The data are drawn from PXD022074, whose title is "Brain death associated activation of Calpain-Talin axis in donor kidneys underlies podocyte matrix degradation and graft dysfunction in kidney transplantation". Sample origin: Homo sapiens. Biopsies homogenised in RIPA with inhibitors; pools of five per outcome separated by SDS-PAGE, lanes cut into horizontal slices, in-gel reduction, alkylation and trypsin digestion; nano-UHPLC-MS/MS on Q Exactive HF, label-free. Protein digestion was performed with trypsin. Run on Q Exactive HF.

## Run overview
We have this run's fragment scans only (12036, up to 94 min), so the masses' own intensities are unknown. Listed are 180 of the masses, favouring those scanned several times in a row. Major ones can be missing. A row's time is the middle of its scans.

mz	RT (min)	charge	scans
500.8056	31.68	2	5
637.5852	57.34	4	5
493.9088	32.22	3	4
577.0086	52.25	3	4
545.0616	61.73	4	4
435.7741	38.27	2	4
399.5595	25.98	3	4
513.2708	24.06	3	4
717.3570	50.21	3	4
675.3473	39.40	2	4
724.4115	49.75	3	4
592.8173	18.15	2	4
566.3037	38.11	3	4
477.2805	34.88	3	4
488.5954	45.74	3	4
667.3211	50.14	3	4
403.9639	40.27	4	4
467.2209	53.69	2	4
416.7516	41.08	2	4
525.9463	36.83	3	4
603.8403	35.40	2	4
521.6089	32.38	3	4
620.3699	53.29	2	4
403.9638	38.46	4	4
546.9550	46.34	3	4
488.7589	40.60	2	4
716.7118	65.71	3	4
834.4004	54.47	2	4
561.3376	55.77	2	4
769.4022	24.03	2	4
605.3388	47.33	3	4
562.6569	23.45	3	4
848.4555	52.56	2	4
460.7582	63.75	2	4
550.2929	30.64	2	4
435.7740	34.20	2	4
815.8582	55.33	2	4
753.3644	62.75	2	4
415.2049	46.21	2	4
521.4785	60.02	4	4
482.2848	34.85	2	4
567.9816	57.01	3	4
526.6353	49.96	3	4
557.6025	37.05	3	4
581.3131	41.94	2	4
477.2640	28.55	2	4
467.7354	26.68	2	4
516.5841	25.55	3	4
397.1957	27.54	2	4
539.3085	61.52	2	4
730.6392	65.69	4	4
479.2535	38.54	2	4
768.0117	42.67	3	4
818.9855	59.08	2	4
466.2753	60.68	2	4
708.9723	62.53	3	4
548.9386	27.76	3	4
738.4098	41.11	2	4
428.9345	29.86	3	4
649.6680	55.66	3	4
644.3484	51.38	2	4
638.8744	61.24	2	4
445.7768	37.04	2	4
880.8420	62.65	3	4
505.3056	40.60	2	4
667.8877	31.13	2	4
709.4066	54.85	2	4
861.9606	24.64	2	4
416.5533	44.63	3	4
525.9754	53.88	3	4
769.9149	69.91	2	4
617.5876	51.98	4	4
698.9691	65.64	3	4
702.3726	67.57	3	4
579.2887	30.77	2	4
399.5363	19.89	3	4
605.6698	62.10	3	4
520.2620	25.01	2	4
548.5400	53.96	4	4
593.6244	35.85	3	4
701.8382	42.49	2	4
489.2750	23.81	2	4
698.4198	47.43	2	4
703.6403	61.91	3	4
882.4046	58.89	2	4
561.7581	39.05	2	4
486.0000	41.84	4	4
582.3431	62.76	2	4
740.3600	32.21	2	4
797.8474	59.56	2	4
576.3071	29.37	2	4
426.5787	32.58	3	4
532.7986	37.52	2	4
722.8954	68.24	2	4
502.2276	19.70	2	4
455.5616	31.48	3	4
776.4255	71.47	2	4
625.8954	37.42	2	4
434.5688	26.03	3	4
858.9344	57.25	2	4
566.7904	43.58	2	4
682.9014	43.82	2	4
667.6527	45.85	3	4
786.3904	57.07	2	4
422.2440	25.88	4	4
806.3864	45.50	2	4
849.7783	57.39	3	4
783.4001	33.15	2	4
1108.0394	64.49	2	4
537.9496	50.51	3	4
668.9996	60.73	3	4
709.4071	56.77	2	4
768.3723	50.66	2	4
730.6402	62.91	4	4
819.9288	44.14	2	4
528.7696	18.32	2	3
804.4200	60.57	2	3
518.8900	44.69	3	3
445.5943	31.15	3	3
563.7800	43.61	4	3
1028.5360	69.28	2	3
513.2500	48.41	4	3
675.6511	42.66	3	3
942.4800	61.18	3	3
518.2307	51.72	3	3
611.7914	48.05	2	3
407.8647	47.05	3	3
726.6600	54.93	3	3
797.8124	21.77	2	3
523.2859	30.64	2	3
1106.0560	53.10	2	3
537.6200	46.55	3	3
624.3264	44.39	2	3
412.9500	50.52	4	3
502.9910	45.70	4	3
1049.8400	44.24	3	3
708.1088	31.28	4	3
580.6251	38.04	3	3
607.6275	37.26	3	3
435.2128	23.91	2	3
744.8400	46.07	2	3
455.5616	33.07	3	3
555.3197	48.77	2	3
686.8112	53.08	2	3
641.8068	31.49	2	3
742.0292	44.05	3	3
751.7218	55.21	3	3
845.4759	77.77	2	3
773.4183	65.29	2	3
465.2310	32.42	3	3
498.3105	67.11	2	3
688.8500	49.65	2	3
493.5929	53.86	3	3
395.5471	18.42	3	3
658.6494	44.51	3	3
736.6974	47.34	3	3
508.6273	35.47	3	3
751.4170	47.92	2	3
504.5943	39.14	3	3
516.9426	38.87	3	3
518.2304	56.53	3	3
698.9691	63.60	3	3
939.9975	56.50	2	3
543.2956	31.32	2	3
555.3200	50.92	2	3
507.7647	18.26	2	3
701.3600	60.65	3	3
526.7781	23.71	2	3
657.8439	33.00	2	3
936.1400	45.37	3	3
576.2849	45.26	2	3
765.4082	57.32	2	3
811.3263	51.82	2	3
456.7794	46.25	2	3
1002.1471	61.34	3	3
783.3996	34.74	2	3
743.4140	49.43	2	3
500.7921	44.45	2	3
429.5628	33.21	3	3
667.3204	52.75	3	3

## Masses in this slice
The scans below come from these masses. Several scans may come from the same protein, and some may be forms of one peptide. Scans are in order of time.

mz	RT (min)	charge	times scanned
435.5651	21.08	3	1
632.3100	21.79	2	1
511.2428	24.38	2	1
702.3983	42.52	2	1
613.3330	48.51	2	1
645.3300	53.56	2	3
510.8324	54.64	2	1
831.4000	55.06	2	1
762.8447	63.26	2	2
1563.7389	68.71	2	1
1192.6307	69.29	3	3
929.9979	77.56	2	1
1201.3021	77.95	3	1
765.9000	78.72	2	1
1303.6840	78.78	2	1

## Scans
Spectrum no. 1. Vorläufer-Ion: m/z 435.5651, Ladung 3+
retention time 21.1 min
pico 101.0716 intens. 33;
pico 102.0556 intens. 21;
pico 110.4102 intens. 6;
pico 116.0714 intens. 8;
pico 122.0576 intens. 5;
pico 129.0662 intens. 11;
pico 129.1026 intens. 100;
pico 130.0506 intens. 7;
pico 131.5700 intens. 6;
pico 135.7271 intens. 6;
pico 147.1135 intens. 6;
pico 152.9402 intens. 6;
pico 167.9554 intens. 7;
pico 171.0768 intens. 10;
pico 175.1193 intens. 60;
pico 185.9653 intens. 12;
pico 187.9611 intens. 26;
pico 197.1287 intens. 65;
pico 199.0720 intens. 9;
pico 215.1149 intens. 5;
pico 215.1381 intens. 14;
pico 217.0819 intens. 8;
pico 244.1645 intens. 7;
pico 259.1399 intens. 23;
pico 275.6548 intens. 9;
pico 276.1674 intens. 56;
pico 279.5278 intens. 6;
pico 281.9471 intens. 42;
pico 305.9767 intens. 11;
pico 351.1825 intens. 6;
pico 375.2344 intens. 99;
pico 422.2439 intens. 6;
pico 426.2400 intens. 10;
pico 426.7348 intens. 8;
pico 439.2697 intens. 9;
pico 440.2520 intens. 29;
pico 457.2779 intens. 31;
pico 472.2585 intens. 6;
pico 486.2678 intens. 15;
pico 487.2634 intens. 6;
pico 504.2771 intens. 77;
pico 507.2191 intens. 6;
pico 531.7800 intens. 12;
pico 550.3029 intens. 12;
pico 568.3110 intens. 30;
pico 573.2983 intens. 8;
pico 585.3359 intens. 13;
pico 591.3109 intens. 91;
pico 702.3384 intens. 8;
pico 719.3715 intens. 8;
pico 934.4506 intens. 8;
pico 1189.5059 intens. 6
Marked peaks:
175.1193 y1 +R
276.1674 y2 +T
375.2344 y3 +V
504.2771 y4 +E
591.3109 y5 +S
719.3715 y6 +Q
934.4506 y8 +SQ
531.7800 y9 2+ +K
259.1399 y2-NH3
486.2678 y4-H2O
573.2983 y5-H2O
702.3384 y6-NH3
351.1825 y6-H2O 2+
440.2520 b4-H2O
568.3110 b5-H2O
102.0556 a1
215.1381 a2
199.0720 SE-H2O internal
217.0819 SE internal
457.2779 IKSQ internal
101.0716 imm. Q
Potential peptides:
#1 EIKSQQSEVTR - 99%

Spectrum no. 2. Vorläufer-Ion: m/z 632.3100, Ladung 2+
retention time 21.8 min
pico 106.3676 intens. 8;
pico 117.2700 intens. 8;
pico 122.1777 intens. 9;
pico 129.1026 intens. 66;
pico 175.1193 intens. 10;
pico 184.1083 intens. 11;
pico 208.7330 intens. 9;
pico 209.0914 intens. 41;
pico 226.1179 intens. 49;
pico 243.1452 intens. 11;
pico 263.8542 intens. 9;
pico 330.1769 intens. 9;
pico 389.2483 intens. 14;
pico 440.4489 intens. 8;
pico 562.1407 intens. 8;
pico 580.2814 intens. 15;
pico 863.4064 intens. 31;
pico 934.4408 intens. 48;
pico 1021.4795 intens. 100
Marked peaks:
175.1193 y1 +R
389.2483 y3 +TI
863.4064 y7
934.4408 y8 +A
1021.4795 y9 +S
243.1452 b2 +NK
330.1769 b3 +S
226.1179 b2-NH3
Potential peptides:
#1 NKSATEEDTIR - 99%

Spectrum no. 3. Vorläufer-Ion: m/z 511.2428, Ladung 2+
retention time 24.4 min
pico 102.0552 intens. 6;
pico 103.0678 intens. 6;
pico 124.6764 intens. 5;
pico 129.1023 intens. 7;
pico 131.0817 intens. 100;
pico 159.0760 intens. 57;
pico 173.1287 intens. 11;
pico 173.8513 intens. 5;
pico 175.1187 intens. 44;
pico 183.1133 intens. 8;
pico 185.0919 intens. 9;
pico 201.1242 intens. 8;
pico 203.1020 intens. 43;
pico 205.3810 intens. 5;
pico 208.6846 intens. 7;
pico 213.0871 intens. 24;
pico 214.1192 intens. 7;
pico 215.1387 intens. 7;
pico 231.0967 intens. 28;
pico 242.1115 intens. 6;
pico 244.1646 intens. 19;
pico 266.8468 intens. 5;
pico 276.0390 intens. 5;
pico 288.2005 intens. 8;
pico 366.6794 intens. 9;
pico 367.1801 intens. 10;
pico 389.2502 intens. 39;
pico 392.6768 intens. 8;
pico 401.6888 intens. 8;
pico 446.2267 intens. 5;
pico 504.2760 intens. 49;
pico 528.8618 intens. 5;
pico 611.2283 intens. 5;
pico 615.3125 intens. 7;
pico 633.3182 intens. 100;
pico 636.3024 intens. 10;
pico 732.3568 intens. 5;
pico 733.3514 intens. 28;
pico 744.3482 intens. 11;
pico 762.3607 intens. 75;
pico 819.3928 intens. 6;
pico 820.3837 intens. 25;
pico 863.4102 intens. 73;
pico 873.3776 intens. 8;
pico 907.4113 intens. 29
Against scan 2, the neutral mass is about 242.13 Da lighter. Recurring here: scan 2's y1, y3 and y7.
Marked peaks:
175.1187 y1 +R
288.2005 y2 +I
389.2502 y3 +T
504.2760 y4 +D
633.3182 y5 +E
762.3607 y6 +E
863.4102 y7 +T
159.0760 b2 +SA
615.3125 y5-H2O
744.3482 y6-H2O
242.1115 b3-H2O
131.0817 a2
203.1020 TE-CO internal
213.0871 TE-H2O internal
215.1387 TI internal
231.0967 TE internal
102.0552 imm. E
Potential peptides:
#1 SATEEDTIR - 99%

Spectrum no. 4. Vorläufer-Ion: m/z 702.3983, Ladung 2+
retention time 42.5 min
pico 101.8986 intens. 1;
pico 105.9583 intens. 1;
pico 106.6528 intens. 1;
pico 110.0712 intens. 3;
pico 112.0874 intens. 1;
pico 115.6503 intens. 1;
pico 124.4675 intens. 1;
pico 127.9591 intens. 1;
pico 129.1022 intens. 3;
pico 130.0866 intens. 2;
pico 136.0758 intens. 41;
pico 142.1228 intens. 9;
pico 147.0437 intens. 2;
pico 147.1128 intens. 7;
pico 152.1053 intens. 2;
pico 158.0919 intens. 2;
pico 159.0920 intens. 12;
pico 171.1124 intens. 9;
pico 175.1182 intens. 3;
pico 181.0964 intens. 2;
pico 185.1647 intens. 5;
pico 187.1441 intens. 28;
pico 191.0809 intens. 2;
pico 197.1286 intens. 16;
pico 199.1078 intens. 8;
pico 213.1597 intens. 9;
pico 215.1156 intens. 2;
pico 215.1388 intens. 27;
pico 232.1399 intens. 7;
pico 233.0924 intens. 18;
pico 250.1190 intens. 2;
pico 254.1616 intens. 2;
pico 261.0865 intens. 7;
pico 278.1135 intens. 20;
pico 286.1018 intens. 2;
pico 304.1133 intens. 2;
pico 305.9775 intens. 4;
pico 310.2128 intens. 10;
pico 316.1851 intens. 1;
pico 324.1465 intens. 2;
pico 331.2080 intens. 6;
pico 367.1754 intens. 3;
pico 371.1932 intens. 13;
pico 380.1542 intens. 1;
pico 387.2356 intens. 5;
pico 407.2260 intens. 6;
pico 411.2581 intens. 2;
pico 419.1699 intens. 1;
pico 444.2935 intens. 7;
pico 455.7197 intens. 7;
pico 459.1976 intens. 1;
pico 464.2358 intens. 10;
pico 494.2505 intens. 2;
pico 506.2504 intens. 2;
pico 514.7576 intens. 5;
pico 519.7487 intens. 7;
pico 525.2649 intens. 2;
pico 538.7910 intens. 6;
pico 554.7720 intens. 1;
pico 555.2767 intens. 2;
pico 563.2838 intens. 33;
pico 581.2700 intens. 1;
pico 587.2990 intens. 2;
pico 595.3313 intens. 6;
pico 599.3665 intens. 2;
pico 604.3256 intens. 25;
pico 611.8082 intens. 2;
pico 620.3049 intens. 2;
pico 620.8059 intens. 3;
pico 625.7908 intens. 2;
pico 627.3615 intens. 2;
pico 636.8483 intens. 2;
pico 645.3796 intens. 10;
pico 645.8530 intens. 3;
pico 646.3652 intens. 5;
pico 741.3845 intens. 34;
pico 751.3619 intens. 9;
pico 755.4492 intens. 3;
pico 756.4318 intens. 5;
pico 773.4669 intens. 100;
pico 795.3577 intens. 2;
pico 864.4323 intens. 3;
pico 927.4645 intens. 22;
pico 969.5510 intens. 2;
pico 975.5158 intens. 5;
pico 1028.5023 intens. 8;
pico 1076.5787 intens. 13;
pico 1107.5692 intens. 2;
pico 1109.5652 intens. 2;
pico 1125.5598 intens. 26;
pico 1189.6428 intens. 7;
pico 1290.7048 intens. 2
Marked peaks:
147.1128 y1 +K
407.2260 y3 +PY
773.4669 y6 +PRL
387.2356 y6 2+
975.5158 y8 +SD
1076.5787 y9 +T
538.7910 y9 2+
1189.6428 y10 +L
595.3313 y10 2+
1290.7048 y11 +T
645.8530 y11 2+
215.1388 b2 +IT
129.1022 y1-H2O
130.0866 y1-NH3
756.4318 y6-NH3
636.8483 y11-H2O 2+
197.1286 b2-H2O
310.2128 b3-H2O
411.2581 b4-H2O
187.1441 a2
254.1616 PR internal
286.1018 TSD-H2O internal
304.1133 TSD internal
316.1851 TLT internal
627.3615 PRLPY internal
112.0874 imm. R-NH3
136.0758 imm. Y
Potential peptides:
#1 ITLTSDPRLPYK - 99%
Probably co-isolated: YNPTWHC[+57.0215]IVGR, 2+, precursor 701.84. Ions: y1 175.1182, y2 232.1399, b2 278.1135, y3 331.2080, y4 444.2935, y5 604.3256, y6 741.3845, y7 927.4645, y8 1028.5023, y9 1125.5598

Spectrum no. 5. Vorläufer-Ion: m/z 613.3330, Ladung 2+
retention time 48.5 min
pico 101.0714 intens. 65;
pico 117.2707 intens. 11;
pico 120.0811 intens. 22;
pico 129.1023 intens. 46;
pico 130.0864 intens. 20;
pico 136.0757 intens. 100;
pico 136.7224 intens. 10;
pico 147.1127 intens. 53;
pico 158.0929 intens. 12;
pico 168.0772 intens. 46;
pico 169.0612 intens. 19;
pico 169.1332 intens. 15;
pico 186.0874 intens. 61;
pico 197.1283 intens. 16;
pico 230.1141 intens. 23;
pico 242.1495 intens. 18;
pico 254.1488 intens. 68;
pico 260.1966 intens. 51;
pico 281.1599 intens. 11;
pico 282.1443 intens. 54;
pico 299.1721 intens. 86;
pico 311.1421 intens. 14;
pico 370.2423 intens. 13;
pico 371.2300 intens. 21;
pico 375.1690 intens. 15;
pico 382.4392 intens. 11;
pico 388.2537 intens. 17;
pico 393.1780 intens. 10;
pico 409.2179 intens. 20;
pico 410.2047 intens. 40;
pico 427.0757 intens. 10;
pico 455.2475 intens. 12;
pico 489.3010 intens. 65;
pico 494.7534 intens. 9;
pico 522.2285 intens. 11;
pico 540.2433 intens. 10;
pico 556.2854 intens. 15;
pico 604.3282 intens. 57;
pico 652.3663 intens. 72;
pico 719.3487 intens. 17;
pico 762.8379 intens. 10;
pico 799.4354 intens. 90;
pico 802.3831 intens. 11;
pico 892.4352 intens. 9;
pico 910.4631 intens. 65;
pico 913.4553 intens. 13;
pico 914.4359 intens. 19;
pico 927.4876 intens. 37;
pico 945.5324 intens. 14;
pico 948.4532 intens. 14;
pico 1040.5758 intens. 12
Marked peaks:
147.1127 y1 +K
260.1966 y2 +L
388.2537 y3 +Q
489.3010 y4 +T
652.3663 y5 +Y
799.4354 y6 +F
927.4876 y7 +Q
1040.5758 y8 +I
186.0874 b2 +QG
299.1721 b3 +I
129.1023 y1-H2O
130.0864 y1-NH3
370.2423 y3-H2O
371.2300 y3-NH3
910.4631 y7-NH3
455.2475 y7-H2O 2+
168.0772 b2-H2O
169.0612 b2-NH3
281.1599 b3-H2O
282.1443 b3-NH3
409.2179 b4-H2O
410.2047 b4-NH3
556.2854 b5-H2O
719.3487 b6-H2O
948.4532 b8-H2O
101.0714 a1
158.0929 a2
604.3282 precursor-H2O 2+
230.1141 TQ internal
242.1495 IQ internal
375.1690 YTQ-H2O internal
393.1780 YTQ internal
540.2433 QFYT internal
120.0811 imm. F
136.0757 imm. Y
Potential peptides:
#1 QGIQFYTQLK - 99%

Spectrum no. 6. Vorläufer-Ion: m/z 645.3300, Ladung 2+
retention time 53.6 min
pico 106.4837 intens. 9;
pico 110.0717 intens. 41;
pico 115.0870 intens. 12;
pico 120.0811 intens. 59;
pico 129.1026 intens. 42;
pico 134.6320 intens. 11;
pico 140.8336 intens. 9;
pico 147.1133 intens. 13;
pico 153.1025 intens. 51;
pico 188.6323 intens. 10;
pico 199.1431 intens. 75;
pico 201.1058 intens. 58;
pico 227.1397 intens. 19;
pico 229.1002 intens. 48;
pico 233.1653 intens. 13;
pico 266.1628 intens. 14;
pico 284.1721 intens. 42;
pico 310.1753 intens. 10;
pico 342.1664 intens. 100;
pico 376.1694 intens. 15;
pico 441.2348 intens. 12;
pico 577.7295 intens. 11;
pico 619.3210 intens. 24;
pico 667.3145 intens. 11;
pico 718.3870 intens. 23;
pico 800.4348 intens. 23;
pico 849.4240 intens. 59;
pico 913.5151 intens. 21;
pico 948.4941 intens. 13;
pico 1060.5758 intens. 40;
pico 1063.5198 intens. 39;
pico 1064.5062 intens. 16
Marked peaks:
147.1133 y1 +K
284.1721 y2 +H
619.3210 y5 +STF
718.3870 y6 +V
849.4240 y7 +M
948.4941 y8 +V
1063.5198 y9 +D
227.1397 b2 +[+42.0106]-AL
342.1664 b3 +D
441.2348 b4 +V
129.1026 y1-H2O
266.1628 y2-H2O
199.1431 a2
110.0717 imm. H
120.0811 imm. F
Potential peptides:
#1 [+42.0106]-ALDVMVSTFHK - 80%

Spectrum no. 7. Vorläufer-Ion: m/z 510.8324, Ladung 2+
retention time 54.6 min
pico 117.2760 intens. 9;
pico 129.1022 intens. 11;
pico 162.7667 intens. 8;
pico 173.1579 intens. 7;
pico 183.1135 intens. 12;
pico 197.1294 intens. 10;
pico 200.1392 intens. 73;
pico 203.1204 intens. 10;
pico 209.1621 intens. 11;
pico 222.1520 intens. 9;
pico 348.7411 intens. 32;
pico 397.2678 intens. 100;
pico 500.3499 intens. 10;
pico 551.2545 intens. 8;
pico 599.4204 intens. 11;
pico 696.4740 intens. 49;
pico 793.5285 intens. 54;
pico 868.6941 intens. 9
Marked peaks:
500.3499 y4
599.4204 y5 +V
696.4740 y6 +P
348.7411 y6 2+
793.5285 y7 +P
397.2678 y7 2+
200.1392 a2
197.1294 PV internal
Potential peptides:
#1 NLPPVLLVR - 99%

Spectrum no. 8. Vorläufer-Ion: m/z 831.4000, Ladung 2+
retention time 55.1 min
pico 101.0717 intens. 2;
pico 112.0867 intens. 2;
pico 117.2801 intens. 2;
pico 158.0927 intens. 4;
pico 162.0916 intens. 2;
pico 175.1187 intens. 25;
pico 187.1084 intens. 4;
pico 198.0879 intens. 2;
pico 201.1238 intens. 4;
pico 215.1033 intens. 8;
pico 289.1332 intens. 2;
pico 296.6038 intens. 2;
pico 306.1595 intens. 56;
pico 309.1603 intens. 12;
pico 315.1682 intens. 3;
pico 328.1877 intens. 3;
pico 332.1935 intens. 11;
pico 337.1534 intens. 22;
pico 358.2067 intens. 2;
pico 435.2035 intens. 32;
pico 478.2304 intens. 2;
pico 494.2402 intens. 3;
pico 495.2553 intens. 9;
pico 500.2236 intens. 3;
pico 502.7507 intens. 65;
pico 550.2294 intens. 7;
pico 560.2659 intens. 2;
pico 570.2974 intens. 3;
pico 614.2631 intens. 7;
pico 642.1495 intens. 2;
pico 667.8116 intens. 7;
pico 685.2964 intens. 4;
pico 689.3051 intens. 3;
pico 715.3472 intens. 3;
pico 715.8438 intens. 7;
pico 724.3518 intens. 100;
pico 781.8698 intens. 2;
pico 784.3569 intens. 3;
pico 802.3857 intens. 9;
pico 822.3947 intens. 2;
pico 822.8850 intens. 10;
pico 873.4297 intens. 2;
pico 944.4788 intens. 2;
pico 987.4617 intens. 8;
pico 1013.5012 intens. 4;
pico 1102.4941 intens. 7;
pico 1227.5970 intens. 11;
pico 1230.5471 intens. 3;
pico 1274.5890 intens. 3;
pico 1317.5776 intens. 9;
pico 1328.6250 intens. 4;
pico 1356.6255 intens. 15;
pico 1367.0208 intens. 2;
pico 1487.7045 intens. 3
Marked peaks:
175.1187 y1 +R
306.1595 y2 +M
435.2035 y3 +E
550.2294 y4 +D
502.7507 y8 2+
560.2659 y9 2+ +D
667.8116 y11 2+ +SQ
724.3518 y12 2+ +I
781.8698 y13 2+ +D
215.1033 b2 +VD
328.1877 b3 +I
1227.5970 b11
158.0927 y1-NH3
289.1332 y2-NH3
689.3051 y5-NH3
802.3857 y6-NH3
873.4297 y7-NH3
987.4617 y8-NH3
494.2402 y8-NH3 2+
1102.4941 y9-NH3
1230.5471 y10-NH3
1317.5776 y11-NH3
715.3472 y12-H2O 2+
715.8438 y12-NH3 2+
187.1084 a2
822.3947 precursor-H2O 2+
822.8850 precursor-NH3 2+
201.1238 IS internal
101.0717 imm. Q
112.0867 imm. R-NH3
Potential peptides:
#1 VDISQDNALRDEMR - 99%

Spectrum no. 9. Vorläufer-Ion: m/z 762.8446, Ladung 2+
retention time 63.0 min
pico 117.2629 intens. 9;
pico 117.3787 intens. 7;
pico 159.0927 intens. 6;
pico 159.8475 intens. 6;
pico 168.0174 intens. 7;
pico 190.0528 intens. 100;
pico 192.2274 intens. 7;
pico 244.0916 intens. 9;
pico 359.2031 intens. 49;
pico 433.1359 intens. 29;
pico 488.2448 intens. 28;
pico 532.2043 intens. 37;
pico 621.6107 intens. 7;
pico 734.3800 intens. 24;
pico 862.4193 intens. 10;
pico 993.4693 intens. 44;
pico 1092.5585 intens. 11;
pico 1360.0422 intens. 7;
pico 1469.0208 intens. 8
Marked peaks:
359.2031 y3 +PSR
488.2448 y4 +E
734.3800 y6 +FV
993.4693 y8 +MQ
1092.5585 y9 +V
190.0528 b1 +[+42.0106]-M[+15.9949]
433.1359 b3 +DQ
532.2043 b4 +V
244.0916 DQ internal
Potential peptides:
#1 [+42.0106]-M[+15.9949]DQVMQFVEPSR - 99%

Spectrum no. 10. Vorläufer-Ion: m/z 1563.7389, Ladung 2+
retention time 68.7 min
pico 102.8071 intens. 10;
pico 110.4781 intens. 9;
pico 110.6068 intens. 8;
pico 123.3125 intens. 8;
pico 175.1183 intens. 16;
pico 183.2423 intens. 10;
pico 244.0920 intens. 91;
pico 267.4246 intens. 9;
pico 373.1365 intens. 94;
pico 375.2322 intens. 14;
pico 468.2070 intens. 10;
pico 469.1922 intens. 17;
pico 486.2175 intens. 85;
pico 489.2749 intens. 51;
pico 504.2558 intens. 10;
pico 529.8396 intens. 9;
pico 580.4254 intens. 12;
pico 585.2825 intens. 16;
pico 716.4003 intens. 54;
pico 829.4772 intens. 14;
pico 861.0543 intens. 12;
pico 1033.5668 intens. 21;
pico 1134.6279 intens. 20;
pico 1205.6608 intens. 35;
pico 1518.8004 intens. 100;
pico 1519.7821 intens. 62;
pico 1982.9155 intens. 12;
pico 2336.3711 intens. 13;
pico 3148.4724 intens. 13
Marked peaks:
175.1183 y1 +R
375.2322 y3 +SL
489.2749 y4 +N
716.4003 y6 +NI
829.4772 y7 +I
1033.5668 y9 +GF
1134.6279 y10 +T
1205.6608 y11 +A
1518.8004 y14 +PTD
1982.9155 y18
244.0920 b2 +NE
373.1365 b3 +E
486.2175 b4 +L
585.2825 b5 +V
468.2070 b4-H2O
469.1922 b4-NH3
Potential peptides:
#1 NEELVSMNVQGDYEPTDATGFININSLR - 99%

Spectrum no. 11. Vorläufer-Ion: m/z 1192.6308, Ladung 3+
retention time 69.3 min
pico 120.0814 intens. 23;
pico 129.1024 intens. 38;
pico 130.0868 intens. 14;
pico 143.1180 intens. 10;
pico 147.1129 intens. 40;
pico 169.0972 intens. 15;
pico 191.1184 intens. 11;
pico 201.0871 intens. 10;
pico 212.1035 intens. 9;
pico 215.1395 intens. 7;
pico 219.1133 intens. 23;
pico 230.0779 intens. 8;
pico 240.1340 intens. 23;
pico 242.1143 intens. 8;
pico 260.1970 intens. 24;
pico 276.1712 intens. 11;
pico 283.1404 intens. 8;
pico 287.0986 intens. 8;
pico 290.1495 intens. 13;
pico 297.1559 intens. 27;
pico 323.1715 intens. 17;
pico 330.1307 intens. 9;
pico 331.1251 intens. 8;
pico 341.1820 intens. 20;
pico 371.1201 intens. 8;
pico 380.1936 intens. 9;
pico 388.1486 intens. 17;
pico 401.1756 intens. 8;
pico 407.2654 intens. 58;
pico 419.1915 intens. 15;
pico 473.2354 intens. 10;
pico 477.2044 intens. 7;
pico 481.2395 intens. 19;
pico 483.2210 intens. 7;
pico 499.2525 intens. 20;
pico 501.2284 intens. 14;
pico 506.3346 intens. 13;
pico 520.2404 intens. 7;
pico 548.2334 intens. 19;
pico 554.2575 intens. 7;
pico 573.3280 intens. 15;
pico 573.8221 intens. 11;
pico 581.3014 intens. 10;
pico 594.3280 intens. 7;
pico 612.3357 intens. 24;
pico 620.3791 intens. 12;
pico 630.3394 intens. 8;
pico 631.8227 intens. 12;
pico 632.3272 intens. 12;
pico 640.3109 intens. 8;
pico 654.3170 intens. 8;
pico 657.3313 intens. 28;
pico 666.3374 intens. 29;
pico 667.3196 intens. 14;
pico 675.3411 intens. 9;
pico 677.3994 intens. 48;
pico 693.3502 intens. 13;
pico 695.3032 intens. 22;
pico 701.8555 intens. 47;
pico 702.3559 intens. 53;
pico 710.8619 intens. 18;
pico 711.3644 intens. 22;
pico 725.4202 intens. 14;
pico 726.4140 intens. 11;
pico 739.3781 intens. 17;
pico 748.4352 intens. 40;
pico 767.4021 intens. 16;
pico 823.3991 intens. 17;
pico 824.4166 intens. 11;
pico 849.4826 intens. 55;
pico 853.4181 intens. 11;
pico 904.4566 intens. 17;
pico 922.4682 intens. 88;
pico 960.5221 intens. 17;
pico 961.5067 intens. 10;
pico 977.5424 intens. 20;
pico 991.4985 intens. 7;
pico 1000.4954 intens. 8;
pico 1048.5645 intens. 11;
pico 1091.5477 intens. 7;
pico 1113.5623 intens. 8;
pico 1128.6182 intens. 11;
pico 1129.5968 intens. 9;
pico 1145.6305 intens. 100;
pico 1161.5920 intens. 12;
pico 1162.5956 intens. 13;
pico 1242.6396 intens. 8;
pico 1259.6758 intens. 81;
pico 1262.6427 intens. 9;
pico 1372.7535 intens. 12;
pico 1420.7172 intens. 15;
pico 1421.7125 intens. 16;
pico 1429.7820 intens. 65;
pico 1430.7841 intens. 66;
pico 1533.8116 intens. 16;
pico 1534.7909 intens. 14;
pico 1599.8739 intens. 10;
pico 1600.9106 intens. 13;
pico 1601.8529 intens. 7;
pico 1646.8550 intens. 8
Marked peaks:
147.1129 y1 +K
260.1970 y2 +L
407.2654 y3 +F
506.3346 y4 +V
620.3791 y5 +N
677.3994 y6 +G
748.4352 y7 +A
849.4826 y8 +T
977.5424 y9 +Q
1145.6305 y11 +PA
1259.6758 y12 +N
630.3394 y12 2+
1372.7535 y13 +I
1429.7820 y14 +G
1599.8739 y16 +GI
219.1133 b2 +FA
290.1495 b3 +A
419.1915 b4 +E
548.2334 b5 +E
695.3032 b6 +F
823.3991 b7 +K
922.4682 b8 +V
1161.5920 b11 +PAA
581.3014 b11 2+
1262.6427 b12 +T
631.8227 b12 2+
675.3411 b13 2+ +S
1420.7172 b14 +A
710.8619 b14 2+
767.4021 b15 2+ +I
129.1024 y1-H2O
130.0868 y1-NH3
960.5221 y9-NH3
1242.6396 y12-NH3
904.4566 b8-H2O
666.3374 b13-H2O 2+
701.8555 b14-H2O 2+
191.1184 a2
520.2404 a5
169.0972 PA internal
201.0871 AE internal
212.1035 NP internal
215.1395 IT internal
230.0779 ND internal
240.1340 PAA internal
276.1712 FK internal
283.1404 NPA internal
287.0986 NDG internal
297.1559 PAQ internal
330.1307 AEE internal
331.1251 TND internal
341.1820 PAAT internal
388.1486 TNDG internal
499.2525 PAATSA internal
120.0814 imm. F
632.3272 b12 2+ iso1
702.3559 b14-H2O 2+ iso1
711.3644 b14 2+ iso1
1162.5956 b11 iso1
1421.7125 b14 iso1
1430.7841 y14 iso1
Potential peptides:
#1 FAAEEFKVPAATSAIITNDGIGINPAQTAGNVFLK - 99%

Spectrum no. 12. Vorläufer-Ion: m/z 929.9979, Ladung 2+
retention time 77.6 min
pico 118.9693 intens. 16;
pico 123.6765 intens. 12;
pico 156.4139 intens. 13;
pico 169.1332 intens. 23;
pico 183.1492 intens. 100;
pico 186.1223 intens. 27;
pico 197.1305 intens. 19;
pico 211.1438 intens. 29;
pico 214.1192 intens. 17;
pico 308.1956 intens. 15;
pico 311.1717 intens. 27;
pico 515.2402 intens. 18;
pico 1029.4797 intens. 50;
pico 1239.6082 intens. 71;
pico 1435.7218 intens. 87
Marked peaks:
1029.4797 y9
515.2402 y9 2+
1239.6082 y11 +PL
1435.7218 y13 +PV
214.1192 b2 +NV
311.1717 b3 +P
186.1223 a2
183.1492 PI-CO internal
211.1438 PI internal
308.1956 PIP internal
Potential peptides:
#1 NVPIPVPLPMFSFTGSR - 90%

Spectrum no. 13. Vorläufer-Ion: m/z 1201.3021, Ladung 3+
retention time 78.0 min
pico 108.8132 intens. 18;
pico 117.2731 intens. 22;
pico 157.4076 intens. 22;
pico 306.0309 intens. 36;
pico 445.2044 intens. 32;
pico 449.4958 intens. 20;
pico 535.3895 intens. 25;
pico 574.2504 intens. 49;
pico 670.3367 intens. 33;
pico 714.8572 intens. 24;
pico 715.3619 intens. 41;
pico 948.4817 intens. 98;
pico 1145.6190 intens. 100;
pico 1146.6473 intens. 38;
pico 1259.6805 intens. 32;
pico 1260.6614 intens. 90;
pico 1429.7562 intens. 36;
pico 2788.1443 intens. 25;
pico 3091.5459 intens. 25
Marked peaks:
1145.6190 y11
1259.6805 y12 +N
1429.7562 y14 +GI
445.2044 b4
574.2504 b5 +E
948.4817 b8 +FKV
714.8572 b14-H2O 2+
715.3619 b14-NH3 2+
Potential peptides:
#1 [+26.0157]-FAAEEFKVPAATSAIITNDGIGINPAQTAGNVFLK - 40%

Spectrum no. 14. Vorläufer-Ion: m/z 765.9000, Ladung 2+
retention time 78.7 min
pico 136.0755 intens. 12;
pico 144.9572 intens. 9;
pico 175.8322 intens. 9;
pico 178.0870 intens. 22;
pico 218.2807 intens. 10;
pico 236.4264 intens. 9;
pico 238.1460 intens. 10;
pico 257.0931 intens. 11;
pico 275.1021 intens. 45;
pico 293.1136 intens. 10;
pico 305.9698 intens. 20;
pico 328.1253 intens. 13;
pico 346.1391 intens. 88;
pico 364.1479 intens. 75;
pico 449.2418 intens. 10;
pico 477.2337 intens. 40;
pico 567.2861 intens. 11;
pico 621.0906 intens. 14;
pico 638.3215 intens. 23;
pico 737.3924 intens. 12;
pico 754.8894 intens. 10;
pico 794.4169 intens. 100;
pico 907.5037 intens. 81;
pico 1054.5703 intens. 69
Marked peaks:
737.3924 y7
794.4169 b8
907.5037 b9 +I
1054.5703 b10 +F
136.0755 imm. Y
Potential peptides:
#1 GYSSASKIIFGSGTR - 60%

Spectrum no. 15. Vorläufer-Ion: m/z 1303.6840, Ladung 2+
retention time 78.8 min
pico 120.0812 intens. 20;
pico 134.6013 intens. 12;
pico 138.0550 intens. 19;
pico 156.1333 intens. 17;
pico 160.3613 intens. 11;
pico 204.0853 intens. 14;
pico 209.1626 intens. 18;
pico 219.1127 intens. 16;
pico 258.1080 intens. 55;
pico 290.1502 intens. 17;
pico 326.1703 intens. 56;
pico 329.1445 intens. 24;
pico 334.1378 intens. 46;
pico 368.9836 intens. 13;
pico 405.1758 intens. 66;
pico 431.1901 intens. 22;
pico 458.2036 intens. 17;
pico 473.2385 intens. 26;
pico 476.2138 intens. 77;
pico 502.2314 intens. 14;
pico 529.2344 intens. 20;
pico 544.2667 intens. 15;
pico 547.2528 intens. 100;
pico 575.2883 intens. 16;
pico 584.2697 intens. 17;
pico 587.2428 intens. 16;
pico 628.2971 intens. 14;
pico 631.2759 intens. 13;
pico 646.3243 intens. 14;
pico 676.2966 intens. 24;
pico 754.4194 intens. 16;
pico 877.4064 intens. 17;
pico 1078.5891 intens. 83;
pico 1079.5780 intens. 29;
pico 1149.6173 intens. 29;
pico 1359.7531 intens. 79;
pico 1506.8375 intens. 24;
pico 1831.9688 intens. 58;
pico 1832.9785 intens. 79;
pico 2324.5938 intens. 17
Marked peaks:
1078.5891 y10
1149.6173 y11 +A
1359.7531 y13 +PI
1506.8375 y14 +F
1831.9688 y17 +PID
219.1127 b2 +AF
290.1502 b3 +A
405.1758 b4 +D
476.2138 b5 +A
547.2528 b6 +A
646.3243 b7 +V
458.2036 b5-H2O
529.2344 b6-H2O
628.2971 b7-H2O
258.1080 ADA internal
326.1703 VEP internal
329.1445 ADAA internal
334.1378 FAD internal
473.2385 PIDF internal
120.0812 imm. F
1832.9785 y17 iso1
Potential peptides:
#1 AFADAAVEPIDFPIAPVYAASMVLK - 90%

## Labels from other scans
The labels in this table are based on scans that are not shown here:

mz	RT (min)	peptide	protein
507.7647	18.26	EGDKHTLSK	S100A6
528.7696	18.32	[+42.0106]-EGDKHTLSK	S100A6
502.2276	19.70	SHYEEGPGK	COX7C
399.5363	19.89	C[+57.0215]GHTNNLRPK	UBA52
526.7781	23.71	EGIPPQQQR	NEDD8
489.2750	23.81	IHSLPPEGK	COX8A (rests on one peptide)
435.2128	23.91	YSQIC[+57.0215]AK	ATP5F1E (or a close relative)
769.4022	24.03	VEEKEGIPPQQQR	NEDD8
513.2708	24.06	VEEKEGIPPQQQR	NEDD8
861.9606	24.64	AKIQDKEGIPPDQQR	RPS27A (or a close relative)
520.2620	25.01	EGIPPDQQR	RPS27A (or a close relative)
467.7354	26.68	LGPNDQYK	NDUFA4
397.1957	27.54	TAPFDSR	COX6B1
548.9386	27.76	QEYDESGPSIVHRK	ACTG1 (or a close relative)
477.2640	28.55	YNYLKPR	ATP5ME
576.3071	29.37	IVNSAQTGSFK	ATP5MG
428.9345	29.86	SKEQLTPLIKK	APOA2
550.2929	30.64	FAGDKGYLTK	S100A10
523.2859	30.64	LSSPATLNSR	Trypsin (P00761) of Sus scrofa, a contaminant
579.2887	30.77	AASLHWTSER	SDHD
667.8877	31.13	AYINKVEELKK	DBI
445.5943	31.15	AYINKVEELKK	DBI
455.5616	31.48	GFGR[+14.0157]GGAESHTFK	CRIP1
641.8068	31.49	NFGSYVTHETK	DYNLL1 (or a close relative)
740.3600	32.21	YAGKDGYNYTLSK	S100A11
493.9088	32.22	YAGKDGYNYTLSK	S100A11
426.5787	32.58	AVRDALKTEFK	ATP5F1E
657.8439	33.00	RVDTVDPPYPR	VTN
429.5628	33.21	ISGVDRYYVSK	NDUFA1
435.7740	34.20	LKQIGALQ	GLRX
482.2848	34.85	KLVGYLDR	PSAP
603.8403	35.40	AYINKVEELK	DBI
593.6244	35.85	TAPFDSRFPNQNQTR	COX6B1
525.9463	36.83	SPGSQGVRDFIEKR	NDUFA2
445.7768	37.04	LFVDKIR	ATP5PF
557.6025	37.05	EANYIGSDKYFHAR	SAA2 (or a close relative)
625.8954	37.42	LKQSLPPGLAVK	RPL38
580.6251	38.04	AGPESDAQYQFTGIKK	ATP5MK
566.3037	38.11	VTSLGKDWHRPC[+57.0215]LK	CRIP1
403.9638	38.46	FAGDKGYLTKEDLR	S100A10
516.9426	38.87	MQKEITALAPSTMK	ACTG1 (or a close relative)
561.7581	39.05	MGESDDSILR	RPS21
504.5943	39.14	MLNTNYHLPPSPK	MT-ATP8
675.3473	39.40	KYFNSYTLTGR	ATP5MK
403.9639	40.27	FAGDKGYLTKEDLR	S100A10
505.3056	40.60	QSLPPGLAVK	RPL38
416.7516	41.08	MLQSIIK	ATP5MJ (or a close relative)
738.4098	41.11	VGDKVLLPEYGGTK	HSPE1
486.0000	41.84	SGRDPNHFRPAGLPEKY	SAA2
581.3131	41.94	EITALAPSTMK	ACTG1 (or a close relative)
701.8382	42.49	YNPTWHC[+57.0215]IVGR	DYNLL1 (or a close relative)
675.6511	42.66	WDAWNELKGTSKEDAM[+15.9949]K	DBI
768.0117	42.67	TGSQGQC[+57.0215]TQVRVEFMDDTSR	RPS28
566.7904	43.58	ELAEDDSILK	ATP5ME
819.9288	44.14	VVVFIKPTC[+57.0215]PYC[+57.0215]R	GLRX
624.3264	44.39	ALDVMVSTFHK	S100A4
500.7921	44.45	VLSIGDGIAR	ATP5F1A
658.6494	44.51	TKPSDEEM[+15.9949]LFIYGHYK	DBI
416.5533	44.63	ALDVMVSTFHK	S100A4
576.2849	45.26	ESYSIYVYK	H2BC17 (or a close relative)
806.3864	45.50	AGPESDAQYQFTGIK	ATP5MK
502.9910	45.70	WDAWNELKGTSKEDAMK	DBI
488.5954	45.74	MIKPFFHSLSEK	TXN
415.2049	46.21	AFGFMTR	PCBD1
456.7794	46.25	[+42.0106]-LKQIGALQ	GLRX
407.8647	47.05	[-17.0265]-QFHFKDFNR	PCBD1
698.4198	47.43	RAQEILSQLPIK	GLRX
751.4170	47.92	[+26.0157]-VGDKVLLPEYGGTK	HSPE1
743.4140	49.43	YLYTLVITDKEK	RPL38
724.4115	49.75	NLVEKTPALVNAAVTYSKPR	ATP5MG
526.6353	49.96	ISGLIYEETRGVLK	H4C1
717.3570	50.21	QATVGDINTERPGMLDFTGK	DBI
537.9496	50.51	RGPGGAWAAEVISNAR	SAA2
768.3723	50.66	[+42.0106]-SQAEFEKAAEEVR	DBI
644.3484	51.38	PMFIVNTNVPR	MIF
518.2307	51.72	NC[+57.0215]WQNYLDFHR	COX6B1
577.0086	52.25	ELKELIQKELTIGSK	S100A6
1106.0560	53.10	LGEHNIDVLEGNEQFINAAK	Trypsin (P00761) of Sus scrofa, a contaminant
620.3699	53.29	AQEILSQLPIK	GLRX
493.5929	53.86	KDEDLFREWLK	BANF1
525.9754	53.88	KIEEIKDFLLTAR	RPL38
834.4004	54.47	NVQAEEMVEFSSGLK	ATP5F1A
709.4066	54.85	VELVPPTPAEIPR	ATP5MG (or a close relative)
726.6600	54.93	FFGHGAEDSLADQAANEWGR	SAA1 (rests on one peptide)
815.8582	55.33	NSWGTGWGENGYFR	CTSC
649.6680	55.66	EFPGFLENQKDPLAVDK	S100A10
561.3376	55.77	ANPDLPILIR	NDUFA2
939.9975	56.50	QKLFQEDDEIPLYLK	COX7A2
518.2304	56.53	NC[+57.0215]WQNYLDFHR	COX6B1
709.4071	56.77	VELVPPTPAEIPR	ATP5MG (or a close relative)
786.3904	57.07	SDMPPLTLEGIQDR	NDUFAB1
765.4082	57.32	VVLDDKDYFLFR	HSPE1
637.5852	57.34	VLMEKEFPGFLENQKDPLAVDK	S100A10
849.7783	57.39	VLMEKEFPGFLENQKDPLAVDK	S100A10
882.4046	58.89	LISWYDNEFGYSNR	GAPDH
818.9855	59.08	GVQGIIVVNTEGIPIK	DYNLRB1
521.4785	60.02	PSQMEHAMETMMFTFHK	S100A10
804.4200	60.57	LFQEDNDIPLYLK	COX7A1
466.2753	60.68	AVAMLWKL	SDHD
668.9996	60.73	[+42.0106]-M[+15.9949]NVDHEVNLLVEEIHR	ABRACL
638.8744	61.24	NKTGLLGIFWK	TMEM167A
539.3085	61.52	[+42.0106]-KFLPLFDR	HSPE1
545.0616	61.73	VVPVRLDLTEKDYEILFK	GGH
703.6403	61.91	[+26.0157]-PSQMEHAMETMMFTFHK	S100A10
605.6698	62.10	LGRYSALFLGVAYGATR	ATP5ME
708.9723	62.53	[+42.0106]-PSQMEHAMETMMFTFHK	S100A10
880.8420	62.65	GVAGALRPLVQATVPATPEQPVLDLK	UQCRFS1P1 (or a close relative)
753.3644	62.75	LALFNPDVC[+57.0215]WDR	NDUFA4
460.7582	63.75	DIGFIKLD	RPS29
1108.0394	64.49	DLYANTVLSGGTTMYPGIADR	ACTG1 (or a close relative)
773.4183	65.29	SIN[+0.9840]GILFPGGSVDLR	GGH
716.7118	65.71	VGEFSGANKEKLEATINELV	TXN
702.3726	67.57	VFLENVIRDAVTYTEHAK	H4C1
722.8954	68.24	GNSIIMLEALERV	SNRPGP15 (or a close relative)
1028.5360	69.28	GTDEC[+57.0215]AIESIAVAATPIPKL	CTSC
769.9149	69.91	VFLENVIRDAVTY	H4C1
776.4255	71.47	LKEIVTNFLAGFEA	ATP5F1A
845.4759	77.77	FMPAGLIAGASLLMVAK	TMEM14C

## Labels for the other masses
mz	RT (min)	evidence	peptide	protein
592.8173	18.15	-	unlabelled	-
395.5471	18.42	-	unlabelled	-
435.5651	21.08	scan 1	EIKSQQSEVTR	SH3BGRL3
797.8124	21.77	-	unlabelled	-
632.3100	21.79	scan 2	NKSATEEDTIR	LYRM2
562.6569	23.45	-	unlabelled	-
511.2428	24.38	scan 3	SATEEDTIR	LYRM2
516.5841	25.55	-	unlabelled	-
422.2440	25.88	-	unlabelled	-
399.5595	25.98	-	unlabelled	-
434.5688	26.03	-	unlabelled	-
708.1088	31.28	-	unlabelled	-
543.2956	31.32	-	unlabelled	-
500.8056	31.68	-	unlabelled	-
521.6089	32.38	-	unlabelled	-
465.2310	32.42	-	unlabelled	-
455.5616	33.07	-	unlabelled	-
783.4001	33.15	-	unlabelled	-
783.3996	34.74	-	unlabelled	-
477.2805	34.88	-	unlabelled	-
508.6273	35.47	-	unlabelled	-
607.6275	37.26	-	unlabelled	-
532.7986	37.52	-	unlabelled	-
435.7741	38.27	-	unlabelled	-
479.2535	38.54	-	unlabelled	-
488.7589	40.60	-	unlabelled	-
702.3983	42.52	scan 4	ITLTSDPRLPYK	UFM1
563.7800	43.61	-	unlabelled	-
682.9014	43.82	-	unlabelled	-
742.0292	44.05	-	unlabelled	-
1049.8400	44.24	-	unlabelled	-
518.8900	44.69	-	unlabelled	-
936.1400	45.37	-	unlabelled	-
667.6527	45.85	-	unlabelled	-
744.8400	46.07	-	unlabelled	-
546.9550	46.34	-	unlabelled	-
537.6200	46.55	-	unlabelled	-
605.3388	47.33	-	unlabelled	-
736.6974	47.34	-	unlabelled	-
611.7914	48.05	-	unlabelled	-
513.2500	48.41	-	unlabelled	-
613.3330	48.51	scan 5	QGIQFYTQLK	ALDH6A1
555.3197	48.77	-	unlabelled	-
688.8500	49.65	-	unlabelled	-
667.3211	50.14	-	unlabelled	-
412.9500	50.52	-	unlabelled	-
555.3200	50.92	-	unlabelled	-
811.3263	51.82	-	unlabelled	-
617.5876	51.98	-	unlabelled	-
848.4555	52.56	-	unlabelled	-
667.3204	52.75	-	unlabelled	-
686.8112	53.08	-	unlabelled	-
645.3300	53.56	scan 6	[+42.0106]-ALDVMVSTFHK (uncertain)	S100A4, if the peptide is right
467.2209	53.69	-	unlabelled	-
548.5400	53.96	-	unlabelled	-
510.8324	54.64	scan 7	NLPPVLLVR	SLC12A1
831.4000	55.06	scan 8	VDISQDNALRDEMR	SH3BGRL3
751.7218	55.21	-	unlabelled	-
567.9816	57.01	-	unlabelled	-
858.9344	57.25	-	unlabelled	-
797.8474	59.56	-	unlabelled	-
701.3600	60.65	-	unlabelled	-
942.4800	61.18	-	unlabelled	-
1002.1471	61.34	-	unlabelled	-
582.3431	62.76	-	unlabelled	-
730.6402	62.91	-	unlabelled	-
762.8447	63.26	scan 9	[+42.0106]-M[+15.9949]DQVMQFVEPSR	SEC61G
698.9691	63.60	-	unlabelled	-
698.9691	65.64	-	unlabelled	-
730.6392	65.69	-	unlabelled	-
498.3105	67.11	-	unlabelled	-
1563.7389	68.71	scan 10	NEELVSMNVQGDYEPTDATGFININSLR	ASS1
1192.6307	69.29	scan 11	FAAEEFKVPAATSAIITNDGIGINPAQTAGNVFLK	UFM1
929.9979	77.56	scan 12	NVPIPVPLPMFSFTGSR	ALDH6A1
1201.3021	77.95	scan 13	[+26.0157]-FAAEEFKVPAATSAIITNDGIGINPAQTAGNVFLK (only a guess)	UFM1, if the peptide is right
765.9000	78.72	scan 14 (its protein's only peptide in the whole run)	GYSSASKIIFGSGTR (uncertain)	TRAJ3, if the peptide is right (rests on one peptide)
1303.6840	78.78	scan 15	AFADAAVEPIDFPIAPVYAASMVLK	ACAT1

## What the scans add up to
- Scans 1 and 8: 2 peptides of SH3 domain-binding glutamic acid-rich-like protein 3 (SH3BGRL3, Q9H299). These scans cover residues 16-26 and 38-51 of its 93 residues.
- Scans 2 and 3: 2 peptides of LYR motif-containing protein 2 (LYRM2, Q9NU23). These scans cover residues 56-66 of its 88 residues.
- Scans 4 and 11: 2 peptides of Ubiquitin-fold modifier 1 (UFM1, P61960). These scans cover residues 8-19 and 35-69 of its 85 residues. Scan 13 may belong here too.
- Scans 5 and 12: 2 peptides of Methylmalonate-semialdehyde/malonate-semialdehyde dehydrogenase [acylating], mitochondrial (ALDH6A1, Q02252). These scans cover residues 472-488 and 501-510 of its 535 residues.